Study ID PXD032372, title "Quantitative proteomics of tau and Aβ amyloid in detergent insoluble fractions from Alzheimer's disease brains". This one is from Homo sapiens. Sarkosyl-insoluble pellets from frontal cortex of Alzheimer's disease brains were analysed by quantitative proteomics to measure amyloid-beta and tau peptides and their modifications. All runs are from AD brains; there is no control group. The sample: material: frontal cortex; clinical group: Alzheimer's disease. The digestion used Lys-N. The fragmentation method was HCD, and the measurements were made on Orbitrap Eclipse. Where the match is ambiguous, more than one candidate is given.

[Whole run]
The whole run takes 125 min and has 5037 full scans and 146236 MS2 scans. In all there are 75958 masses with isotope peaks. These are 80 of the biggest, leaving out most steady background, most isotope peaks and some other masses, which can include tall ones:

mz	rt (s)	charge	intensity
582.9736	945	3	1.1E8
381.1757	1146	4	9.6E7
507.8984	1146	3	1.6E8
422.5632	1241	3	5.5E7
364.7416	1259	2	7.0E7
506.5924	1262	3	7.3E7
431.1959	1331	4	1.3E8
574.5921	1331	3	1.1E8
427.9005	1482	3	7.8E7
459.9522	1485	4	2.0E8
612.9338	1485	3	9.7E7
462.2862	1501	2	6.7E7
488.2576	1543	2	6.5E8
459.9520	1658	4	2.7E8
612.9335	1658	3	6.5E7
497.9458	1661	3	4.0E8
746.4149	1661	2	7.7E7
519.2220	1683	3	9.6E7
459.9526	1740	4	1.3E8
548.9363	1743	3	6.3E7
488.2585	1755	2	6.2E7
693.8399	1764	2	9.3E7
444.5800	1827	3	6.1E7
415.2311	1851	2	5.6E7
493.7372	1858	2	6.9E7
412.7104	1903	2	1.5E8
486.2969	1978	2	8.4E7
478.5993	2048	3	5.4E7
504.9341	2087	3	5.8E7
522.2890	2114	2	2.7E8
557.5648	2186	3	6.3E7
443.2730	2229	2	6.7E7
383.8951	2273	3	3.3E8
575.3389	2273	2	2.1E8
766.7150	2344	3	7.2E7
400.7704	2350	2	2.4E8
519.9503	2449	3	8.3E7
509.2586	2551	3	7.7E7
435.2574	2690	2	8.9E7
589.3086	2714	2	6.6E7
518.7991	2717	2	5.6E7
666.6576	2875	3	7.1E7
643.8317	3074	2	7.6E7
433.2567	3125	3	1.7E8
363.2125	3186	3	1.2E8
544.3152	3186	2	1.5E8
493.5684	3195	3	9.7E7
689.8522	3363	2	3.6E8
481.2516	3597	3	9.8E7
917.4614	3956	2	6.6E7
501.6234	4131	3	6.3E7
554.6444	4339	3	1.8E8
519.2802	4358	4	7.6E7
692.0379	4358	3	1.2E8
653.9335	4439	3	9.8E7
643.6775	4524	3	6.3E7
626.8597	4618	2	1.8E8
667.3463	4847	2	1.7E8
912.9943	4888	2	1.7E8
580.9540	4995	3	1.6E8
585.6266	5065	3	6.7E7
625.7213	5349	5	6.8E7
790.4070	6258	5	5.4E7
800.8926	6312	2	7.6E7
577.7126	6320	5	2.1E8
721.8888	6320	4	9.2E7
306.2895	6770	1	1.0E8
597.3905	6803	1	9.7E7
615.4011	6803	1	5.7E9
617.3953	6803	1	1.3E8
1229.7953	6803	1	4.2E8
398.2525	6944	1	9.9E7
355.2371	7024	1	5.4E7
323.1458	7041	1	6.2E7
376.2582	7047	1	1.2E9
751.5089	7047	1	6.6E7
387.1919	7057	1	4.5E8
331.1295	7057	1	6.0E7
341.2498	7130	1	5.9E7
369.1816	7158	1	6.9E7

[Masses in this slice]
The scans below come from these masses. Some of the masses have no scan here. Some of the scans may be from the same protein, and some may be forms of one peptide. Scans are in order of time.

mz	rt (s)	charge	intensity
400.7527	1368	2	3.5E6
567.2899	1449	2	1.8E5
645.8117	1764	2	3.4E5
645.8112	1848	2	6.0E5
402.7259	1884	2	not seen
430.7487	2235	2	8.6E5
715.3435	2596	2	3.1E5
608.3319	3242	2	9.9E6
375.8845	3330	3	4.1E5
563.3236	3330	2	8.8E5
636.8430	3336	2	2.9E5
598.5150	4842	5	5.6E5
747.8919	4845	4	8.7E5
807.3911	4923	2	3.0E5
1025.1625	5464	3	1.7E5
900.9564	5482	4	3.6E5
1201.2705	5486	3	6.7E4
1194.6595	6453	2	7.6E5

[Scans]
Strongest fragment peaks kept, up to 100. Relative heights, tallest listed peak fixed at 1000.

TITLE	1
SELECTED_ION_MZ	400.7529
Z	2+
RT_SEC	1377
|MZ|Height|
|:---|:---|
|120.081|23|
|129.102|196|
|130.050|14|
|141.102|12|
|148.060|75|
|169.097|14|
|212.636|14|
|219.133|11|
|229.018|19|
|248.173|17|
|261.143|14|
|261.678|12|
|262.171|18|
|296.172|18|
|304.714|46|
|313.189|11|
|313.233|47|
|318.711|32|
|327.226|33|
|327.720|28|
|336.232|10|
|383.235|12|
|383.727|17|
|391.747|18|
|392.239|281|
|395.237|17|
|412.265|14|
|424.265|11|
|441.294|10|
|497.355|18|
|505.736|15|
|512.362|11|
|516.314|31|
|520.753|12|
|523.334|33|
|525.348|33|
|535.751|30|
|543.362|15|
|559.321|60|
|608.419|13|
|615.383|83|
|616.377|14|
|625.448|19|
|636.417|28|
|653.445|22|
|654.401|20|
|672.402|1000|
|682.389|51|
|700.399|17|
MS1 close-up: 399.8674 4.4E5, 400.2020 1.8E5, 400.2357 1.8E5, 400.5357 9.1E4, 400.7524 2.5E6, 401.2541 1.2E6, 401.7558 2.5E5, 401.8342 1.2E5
Ranked matches:
* KGVRVLE - 99%
From: Actin-related protein 2 (ACTR2, P61160)
Explained peaks: y(1)-18 130.050, y(1) 148.060, b(2)-17 169.097, b(4)-17^2 212.636, y(2) 261.143, b(5)-18^2 261.678, b(5)-17^2 262.171, b(6)-17^2 318.711, b(6)^2 327.226, parent-18^2 391.747, parent-17^2 392.239, internal GVRV 412.265, b(4)-17 424.265, b(4) 441.294, y(4) 516.314, b(5)-17 523.334, y(5) 615.383, a(6) 625.448, b(6)-17 636.417, b(6) 653.445, y(6) 672.402

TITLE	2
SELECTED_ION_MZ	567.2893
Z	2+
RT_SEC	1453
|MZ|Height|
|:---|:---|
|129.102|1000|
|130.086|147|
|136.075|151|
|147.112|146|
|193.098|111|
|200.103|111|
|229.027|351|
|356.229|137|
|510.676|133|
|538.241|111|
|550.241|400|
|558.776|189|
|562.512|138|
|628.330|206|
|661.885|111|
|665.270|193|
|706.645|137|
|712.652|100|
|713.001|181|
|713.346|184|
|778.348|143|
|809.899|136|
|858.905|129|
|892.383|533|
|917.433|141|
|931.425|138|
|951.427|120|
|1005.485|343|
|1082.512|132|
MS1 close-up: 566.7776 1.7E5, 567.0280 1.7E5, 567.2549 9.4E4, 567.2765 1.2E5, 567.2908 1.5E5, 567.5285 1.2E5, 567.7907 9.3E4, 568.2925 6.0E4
Ranked matches:
* KLNIDTRNC(+57.02) - 99%
From: Actin-related protein 2 (ACTR2, P61160)
Explained peaks: b(3) 356.229, y(4) 550.241, parent-17^2 558.776, y(5) 665.270, y(6) 778.348, y(7) 892.383, y(8) 1005.485

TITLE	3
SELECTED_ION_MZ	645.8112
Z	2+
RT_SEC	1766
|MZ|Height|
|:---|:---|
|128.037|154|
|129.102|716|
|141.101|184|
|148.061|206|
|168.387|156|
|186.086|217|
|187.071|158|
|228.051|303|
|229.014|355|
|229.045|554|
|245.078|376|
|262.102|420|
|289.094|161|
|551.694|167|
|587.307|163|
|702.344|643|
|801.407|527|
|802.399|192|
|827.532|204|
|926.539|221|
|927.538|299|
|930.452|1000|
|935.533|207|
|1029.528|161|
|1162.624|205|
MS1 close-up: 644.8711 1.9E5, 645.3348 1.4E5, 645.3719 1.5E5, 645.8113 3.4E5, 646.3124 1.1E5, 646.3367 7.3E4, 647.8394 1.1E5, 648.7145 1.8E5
Ranked matches:
* KVGGTSD(+57.02)VEVNE - 40%
* (+57.02)-KVGGTSDVEVNE - 5%
* something unlisted - 55%
From: 60 kDa heat shock protein, mitochondrial (HSPD1, P10809), if the peptide is right
Explained peaks (first sequence): y(1) 148.061, y(2)-17 245.078, y(2) 262.102, b(7) 702.344, b(8) 801.407, b(9) 930.452, b(10) 1029.528

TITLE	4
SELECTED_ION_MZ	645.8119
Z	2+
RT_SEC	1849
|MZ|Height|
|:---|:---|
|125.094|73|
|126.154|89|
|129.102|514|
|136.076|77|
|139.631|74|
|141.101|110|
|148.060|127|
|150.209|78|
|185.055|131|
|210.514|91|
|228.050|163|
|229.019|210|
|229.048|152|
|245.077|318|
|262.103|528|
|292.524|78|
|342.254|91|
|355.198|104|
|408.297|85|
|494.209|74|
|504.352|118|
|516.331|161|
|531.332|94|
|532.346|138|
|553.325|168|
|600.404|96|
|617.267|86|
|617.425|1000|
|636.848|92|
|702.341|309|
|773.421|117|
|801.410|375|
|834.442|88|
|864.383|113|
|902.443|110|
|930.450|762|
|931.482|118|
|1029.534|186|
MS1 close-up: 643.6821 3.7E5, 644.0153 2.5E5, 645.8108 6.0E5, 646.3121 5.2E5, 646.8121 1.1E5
Ranked matches:
* KVGGTSD(+57.02)VEVNE - 35%
* something unlisted - 65%
From: 60 kDa heat shock protein, mitochondrial (HSPD1, P10809), if the peptide is right
Explained peaks: y(1) 148.060, y(2)-17 245.077, y(2) 262.103, b(7) 702.341, b(8) 801.410, b(9) 930.450

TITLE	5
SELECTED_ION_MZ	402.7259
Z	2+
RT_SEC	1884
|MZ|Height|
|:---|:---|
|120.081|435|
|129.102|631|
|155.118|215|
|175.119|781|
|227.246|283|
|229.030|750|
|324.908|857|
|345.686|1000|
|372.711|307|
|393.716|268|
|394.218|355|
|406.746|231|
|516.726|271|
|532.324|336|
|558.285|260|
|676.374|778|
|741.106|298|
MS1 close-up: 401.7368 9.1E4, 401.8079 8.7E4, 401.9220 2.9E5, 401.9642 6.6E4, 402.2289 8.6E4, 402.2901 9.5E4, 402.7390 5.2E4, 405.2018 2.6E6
Ranked matches: unidentified

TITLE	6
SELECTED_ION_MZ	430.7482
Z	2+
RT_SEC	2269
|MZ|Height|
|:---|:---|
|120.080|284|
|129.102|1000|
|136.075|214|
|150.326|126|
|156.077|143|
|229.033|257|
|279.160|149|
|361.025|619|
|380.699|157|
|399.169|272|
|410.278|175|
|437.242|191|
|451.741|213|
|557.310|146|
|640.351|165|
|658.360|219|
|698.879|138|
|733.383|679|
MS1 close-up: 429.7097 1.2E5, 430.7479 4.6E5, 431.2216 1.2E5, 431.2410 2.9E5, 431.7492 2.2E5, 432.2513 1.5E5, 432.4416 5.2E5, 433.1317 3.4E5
Ranked matches:
* KIPAM(+15.99)TIA - 90%
From: 60 kDa heat shock protein, mitochondrial (HSPD1, P10809)
Explained peaks: b(5)^2 279.160, b(4) 410.278, b(5) 557.310, b(6)-18 640.351, b(6) 658.360

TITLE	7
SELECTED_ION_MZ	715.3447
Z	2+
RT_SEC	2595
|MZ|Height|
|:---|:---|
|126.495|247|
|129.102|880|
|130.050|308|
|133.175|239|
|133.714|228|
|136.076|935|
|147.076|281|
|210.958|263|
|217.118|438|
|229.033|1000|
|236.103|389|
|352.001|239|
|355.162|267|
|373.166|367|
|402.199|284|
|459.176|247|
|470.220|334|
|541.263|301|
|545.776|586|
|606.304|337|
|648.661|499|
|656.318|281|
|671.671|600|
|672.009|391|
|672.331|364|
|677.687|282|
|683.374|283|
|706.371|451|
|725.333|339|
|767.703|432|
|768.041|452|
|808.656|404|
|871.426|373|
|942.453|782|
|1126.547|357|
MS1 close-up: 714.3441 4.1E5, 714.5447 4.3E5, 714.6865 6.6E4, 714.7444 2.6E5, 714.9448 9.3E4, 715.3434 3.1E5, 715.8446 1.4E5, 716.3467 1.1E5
Ranked matches: none found

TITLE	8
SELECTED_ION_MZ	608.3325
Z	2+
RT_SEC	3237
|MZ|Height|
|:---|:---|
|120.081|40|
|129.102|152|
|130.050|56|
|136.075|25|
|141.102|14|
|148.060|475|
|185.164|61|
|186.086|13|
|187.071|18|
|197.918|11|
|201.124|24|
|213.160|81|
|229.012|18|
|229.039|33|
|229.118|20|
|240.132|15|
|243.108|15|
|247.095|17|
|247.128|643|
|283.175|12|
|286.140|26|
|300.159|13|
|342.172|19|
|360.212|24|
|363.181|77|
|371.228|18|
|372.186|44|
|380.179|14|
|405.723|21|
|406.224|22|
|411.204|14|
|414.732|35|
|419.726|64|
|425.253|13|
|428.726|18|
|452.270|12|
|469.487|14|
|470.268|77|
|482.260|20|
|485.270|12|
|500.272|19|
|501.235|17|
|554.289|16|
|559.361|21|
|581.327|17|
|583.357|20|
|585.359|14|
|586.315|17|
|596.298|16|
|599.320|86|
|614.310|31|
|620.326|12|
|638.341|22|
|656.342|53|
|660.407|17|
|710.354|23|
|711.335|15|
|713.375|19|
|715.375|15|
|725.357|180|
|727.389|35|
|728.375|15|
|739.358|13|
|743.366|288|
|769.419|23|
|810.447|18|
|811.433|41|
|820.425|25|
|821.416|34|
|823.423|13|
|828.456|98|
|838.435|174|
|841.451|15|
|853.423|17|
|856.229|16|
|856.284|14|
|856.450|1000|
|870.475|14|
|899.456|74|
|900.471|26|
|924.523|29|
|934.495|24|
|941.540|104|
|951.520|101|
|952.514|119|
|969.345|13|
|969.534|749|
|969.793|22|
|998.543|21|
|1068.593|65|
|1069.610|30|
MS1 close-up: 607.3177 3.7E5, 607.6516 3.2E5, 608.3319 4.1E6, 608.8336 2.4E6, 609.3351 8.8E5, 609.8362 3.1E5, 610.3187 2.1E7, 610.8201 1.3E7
Ranked matches:
* KNAGVEGSLIVE - 99%
From: 60 kDa heat shock protein, mitochondrial (HSPD1, P10809)
Explained peaks: y(1)-18 130.050, y(1) 148.060, internal IV-28 185.164, internal NA 186.086, internal EG 187.071, internal SL 201.124, internal IV 213.160, y(2)-18 229.118, internal NAG 243.108, y(2) 247.128, internal GVE 286.140, b(6)^2 300.159, y(3) 360.212, b(8)-18^2 363.181, internal GSLI 371.228, b(8)^2 372.186, b(9)-18^2 419.726, b(9)^2 428.726, b(5) 470.268, b(10)^2 485.270, a(8) 715.375, b(8)-18 725.357, y(7)-18 728.375, b(8) 743.366, a(9) 828.456, b(9)-18 838.435, b(9) 856.450, a(10) 941.540, b(10)-18 951.520, b(10)-17 952.514, b(10) 969.534, b(11) 1068.593

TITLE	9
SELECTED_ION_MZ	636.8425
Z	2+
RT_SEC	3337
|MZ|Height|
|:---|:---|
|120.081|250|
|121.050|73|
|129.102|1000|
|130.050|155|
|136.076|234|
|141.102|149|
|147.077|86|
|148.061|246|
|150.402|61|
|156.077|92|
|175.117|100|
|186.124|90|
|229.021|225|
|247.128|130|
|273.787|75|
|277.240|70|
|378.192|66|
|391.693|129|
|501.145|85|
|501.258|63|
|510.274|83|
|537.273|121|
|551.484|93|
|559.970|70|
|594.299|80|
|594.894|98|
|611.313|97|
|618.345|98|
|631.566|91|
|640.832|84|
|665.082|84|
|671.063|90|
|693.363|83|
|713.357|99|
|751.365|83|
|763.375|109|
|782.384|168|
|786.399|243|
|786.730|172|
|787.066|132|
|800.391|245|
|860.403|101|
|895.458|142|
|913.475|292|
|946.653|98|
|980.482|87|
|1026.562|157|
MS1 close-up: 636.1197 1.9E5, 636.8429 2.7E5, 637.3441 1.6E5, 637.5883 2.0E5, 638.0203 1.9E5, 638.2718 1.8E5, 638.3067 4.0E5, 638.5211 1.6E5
Ranked matches:
* KNAGVE(+57.02)GSLIVE - 15%
* K(+57.02)NAGVEGSLIVE - 15%
* (+57.02)-KNAGVEGSLIVE - 10%
* something unlisted - 60%
From: 60 kDa heat shock protein, mitochondrial (HSPD1, P10809), if the peptide is right
Explained peaks (first sequence): y(1)-18 130.050, y(1) 148.061, y(2) 247.128, b(8)-18^2 391.693, b(7) 713.357, b(8)-18 782.384, b(8) 800.391, b(9)-18 895.458, b(9) 913.475, b(10) 1026.562

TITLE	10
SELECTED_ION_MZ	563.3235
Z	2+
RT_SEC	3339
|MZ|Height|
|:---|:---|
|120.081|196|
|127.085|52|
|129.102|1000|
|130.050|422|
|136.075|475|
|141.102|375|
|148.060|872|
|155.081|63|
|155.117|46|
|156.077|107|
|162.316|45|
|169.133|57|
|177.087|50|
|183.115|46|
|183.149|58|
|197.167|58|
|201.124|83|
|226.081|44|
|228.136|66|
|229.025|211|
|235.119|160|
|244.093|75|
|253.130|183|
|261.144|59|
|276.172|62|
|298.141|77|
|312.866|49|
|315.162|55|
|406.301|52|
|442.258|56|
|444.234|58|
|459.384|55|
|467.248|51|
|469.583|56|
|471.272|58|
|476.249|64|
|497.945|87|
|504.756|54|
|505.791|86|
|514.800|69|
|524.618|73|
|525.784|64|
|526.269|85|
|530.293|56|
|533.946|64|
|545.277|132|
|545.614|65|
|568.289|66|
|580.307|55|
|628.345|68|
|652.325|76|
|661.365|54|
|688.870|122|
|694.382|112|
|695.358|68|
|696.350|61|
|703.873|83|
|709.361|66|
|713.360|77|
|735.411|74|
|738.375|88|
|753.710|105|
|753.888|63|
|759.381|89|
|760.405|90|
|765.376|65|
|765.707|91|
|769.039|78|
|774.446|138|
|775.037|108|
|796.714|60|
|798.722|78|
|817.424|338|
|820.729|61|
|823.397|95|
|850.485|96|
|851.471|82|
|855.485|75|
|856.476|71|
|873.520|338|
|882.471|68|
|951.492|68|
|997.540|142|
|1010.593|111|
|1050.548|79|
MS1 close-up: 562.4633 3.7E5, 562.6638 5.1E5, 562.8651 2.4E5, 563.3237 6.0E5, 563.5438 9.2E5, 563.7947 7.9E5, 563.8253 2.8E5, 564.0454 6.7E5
Ranked matches:
* KFGTINIVHP - 99%
From: Phosphoserine aminotransferase (PSAT1, Q9Y617)
Explained peaks: immonium F 120.081, y(2)-18 235.119, y(2) 253.130, b(2) 276.172, b(9)^2 505.791, b(5)-17 530.293, b(6) 661.365, b(7) 774.446, y(8) 850.485, b(8)-17 856.476, b(8) 873.520, y(9) 997.540, b(9) 1010.593

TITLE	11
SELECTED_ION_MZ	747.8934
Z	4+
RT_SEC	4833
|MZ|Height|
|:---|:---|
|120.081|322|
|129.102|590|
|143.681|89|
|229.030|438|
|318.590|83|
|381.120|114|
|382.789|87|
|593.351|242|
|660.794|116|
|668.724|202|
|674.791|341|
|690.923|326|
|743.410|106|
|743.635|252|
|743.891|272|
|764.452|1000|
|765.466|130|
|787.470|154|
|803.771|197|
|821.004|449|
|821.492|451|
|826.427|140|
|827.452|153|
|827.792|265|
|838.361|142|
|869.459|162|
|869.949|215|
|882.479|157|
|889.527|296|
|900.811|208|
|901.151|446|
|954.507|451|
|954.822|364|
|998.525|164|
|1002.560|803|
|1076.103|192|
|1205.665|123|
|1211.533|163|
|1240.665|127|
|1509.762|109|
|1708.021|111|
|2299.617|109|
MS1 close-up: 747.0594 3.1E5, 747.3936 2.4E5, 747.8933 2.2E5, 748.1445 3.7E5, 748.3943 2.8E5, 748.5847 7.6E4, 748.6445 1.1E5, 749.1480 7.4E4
Ranked matches:
* KC(+57.02)GYAGSNFPEHIFPALVGRPIIRSTT - 90%
From: Actin-related protein 2 (ACTR2, P61160)
Explained peaks: immonium F 120.081, internal C(+57.02)GY 381.120, y(16)^3 593.351, y(18)^3 668.724, b(12)^2 674.791, y(13)^2 690.923, parent-17^4 743.635, parent-17^4 13C 743.891, y(14)^2 764.452, y(7) 787.470, y(22)^3 803.771, y(15)^2 821.004, y(23)^3 827.452, y(23)^3 13C 827.792, b(8) 838.361, y(16)^2 889.527, y(25)^3 900.811, y(25)^3 13C 901.151, y(18)^2 1002.560, y(19)^2 1076.103, b(11) 1211.533, y(23)^2 1240.665

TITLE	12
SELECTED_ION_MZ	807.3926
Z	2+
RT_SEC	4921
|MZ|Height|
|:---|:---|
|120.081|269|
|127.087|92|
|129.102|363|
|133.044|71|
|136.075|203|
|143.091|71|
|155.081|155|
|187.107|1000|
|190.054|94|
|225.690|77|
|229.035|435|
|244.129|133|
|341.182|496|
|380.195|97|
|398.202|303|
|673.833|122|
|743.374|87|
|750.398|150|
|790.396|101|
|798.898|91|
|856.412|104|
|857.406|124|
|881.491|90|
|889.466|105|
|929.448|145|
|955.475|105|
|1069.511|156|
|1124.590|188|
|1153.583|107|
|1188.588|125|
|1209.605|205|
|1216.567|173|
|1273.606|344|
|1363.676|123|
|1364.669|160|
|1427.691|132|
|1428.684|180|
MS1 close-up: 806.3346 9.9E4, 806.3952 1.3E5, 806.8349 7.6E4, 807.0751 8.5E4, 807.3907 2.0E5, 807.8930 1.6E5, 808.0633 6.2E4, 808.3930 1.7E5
Ranked matches:
* (+42.01)-M(+15.99)DAPRQVVNFGPGPA - 99%
From: Phosphoserine aminotransferase (PSAT1, Q9Y617)
Explained peaks: immonium F 120.081, internal GP-28 127.087, internal GP 155.081, y(2) 187.107, b(1) 190.054, y(3) 244.129, y(4) 341.182, y(5) 398.202, b(7) 856.412, b(8) 955.475, b(9) 1069.511, y(11)-17 1124.590, a(10) 1188.588, b(11)-64 1209.605, b(10) 1216.567, b(11) 1273.606, b(13)-64 1363.676, b(13)-64 13C 1364.669, b(13) 1427.691, b(13) 13C 1428.684

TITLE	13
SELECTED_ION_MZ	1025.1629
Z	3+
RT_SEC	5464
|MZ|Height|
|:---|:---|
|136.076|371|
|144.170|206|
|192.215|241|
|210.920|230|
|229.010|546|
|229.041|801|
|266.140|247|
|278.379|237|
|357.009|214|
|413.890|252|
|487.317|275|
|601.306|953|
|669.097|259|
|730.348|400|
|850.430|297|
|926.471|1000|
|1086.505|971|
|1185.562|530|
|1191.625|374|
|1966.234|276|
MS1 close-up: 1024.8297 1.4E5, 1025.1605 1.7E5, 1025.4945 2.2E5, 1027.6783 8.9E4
Ranked matches:
* KSQTIYEIIDNSQGFYVC(+57.02)PVEPQNRS picked at isotope +1 - 90%
From: Phosphoserine aminotransferase (PSAT1, Q9Y617)
Explained peaks: immonium Y 136.076, y(5) 601.306, y(6) 730.348, b(7) 850.430, y(8) 926.471, y(9) 1086.505, y(10) 1185.562, b(10) 1191.625

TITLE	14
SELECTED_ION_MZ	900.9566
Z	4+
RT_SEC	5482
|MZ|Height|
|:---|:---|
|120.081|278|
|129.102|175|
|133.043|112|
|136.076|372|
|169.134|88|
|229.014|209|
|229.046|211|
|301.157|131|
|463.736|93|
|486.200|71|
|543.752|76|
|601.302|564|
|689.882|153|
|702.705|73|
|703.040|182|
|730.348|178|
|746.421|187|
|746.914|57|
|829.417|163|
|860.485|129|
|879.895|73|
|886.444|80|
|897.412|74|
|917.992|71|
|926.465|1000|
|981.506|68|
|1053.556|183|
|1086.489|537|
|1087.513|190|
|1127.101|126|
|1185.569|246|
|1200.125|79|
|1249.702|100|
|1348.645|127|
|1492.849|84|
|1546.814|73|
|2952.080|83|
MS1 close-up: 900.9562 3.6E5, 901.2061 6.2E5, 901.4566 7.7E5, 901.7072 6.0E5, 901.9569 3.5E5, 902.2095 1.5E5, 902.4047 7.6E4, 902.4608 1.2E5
Ranked matches:
* KLSSIKSQTIYEIIDNSQGFYVC(+57.02)PVEPQNRS - 90%
From: Phosphoserine aminotransferase (PSAT1, Q9Y617)
Explained peaks: immonium F 120.081, immonium C(cam) 133.043, immonium Y 136.076, y(5)^2 301.157, y(8)^2 463.736, internal C(+57.02)PVE 486.200, y(9)^2 543.752, y(5) 601.302, b(12)^2 689.882, b(19)^3 702.705, b(19)^3 13C 703.040, y(6) 730.348, b(13)^2 746.421, y(7) 829.417, b(15)^2 860.485, y(8) 926.465, b(19)^2 1053.556, y(9) 1086.489, b(20)^2 1127.101, y(10) 1185.569, b(21)-17^2 1200.125, b(11) 1249.702, y(11) 1348.645

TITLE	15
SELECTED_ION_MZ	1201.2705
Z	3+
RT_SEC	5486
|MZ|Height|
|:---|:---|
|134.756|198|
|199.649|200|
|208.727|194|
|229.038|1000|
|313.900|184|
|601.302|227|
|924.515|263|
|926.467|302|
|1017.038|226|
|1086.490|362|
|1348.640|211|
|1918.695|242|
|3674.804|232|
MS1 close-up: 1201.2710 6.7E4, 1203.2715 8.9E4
Ranked matches:
* KLSSIKSQTIYEIIDNSQGFYVC(+57.02)PVEPQNRS picked at isotope +1 - 55%
* something unlisted - 45%
From: Phosphoserine aminotransferase (PSAT1, Q9Y617), if the peptide is right
Explained peaks: y(5) 601.302, y(8) 926.467, y(9) 1086.490, y(11) 1348.640

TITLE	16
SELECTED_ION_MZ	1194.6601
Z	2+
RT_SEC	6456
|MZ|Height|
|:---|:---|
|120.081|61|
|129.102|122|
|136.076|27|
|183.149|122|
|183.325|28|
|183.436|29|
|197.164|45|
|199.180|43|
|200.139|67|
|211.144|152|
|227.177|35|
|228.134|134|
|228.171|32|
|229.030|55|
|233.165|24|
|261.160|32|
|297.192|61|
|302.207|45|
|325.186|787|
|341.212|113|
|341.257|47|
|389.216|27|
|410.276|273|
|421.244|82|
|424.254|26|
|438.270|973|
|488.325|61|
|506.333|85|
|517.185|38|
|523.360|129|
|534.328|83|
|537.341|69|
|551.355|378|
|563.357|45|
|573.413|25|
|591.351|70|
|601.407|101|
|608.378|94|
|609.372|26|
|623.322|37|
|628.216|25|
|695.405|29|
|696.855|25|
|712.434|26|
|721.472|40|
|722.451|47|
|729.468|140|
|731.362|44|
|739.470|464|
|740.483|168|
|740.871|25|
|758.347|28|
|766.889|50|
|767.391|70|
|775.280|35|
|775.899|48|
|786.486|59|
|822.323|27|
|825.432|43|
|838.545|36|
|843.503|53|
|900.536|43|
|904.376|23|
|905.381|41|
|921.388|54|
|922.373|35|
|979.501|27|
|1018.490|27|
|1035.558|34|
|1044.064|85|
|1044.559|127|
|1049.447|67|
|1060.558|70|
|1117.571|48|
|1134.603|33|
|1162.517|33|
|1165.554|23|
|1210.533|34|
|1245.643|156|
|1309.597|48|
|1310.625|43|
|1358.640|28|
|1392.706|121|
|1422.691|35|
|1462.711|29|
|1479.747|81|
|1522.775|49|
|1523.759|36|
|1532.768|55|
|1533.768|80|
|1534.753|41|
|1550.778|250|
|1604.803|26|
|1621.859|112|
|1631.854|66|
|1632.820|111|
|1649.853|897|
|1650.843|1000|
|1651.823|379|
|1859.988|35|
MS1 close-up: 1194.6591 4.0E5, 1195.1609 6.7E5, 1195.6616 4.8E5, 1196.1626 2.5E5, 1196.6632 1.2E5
Ranked matches:
* KVIFLQGGGC(+57.02)GQFSAVPLNLIGL - 99%
From: Phosphoserine aminotransferase (PSAT1, Q9Y617)
Explained peaks: immonium F 120.081, b(2)-17 211.144, b(2) 228.171, y(3) 302.207, internal PLN 325.186, b(3) 341.257, internal FLQ 389.216, internal VPLN 424.254, internal PLNL 438.270, b(4) 488.325, internal PLNLI 551.355, a(5) 573.413, b(5) 601.407, internal PLNLIG 608.378, b(12)^2 623.322, b(13)^2 696.855, b(6)-17 712.434, y(7)-17 722.451, b(6) 729.468, b(14)-18^2 731.362, y(7) 739.470, b(15)-18^2 766.889, b(15)-17^2 767.391, b(15)^2 775.899, b(7) 786.486, b(16)^2 825.432, y(8) 838.545, b(8) 843.503, b(9) 900.536, b(20)-17^2 1035.558, b(20)^2 1044.064, b(20)^2 13C 1044.559, b(10) 1060.558, b(11) 1117.571, b(12) 1245.643, b(13) 1392.706, b(14)-17 1462.711, b(14) 1479.747, b(15)-18 1532.768, b(15)-17 1533.768, b(15) 1550.778, a(16) 1621.859, b(16)-18 1631.854, b(16)-17 1632.820, b(16) 1649.853, b(16) 13C 1650.843, b(18) 1859.988

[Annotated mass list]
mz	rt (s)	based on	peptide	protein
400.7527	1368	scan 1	KGVRVLE	ACTR2
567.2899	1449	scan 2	KLNIDTRNC(+57.02)	ACTR2
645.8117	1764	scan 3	KVGGTSD(+57.02)VEVNE (only a guess)	HSPD1, if the peptide is right
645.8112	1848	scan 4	KVGGTSD(+57.02)VEVNE (only a guess)	HSPD1, if the peptide is right
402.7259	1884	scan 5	no label	-
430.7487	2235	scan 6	KIPAM(+15.99)TIA	HSPD1
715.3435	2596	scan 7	no label	-
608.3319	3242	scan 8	KNAGVEGSLIVE	HSPD1
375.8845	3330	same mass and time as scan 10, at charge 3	KFGTINIVHP	PSAT1
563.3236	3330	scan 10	KFGTINIVHP	PSAT1
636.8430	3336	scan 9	KNAGVE(+57.02)GSLIVE (only a guess)	HSPD1, if the peptide is right
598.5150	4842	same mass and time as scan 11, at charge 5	KC(+57.02)GYAGSNFPEHIFPALVGRPIIRSTT	ACTR2
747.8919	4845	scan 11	KC(+57.02)GYAGSNFPEHIFPALVGRPIIRSTT	ACTR2
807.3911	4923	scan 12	(+42.01)-M(+15.99)DAPRQVVNFGPGPA	PSAT1
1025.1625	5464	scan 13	KSQTIYEIIDNSQGFYVC(+57.02)PVEPQNRS picked at isotope +1	PSAT1
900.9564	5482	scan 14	KLSSIKSQTIYEIIDNSQGFYVC(+57.02)PVEPQNRS	PSAT1
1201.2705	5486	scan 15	KLSSIKSQTIYEIIDNSQGFYVC(+57.02)PVEPQNRS picked at isotope +1 (uncertain)	PSAT1, if the peptide is right
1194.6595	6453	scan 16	KVIFLQGGGC(+57.02)GQFSAVPLNLIGL	PSAT1

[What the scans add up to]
- Scans 1, 2 and 11: 3 peptides of Actin-related protein 2 (ACTR2, P61160). These scans cover residues 19-45, 97-105 and 381-387 of its 394 residues.
- Scans 6 and 8: 2 peptides of 60 kDa heat shock protein, mitochondrial (HSPD1, P10809). These scans cover residues 473-492 of its 573 residues. Scans 3, 4 and 9 may belong here too.
- Scans 10, 12, 13, 14 and 16: 5 peptides of Phosphoserine aminotransferase (PSAT1, Q9Y617). These scans cover residues 1-15, 71-93, 117-126 and 269-299 of its 370 residues. Scan 15 may belong here too.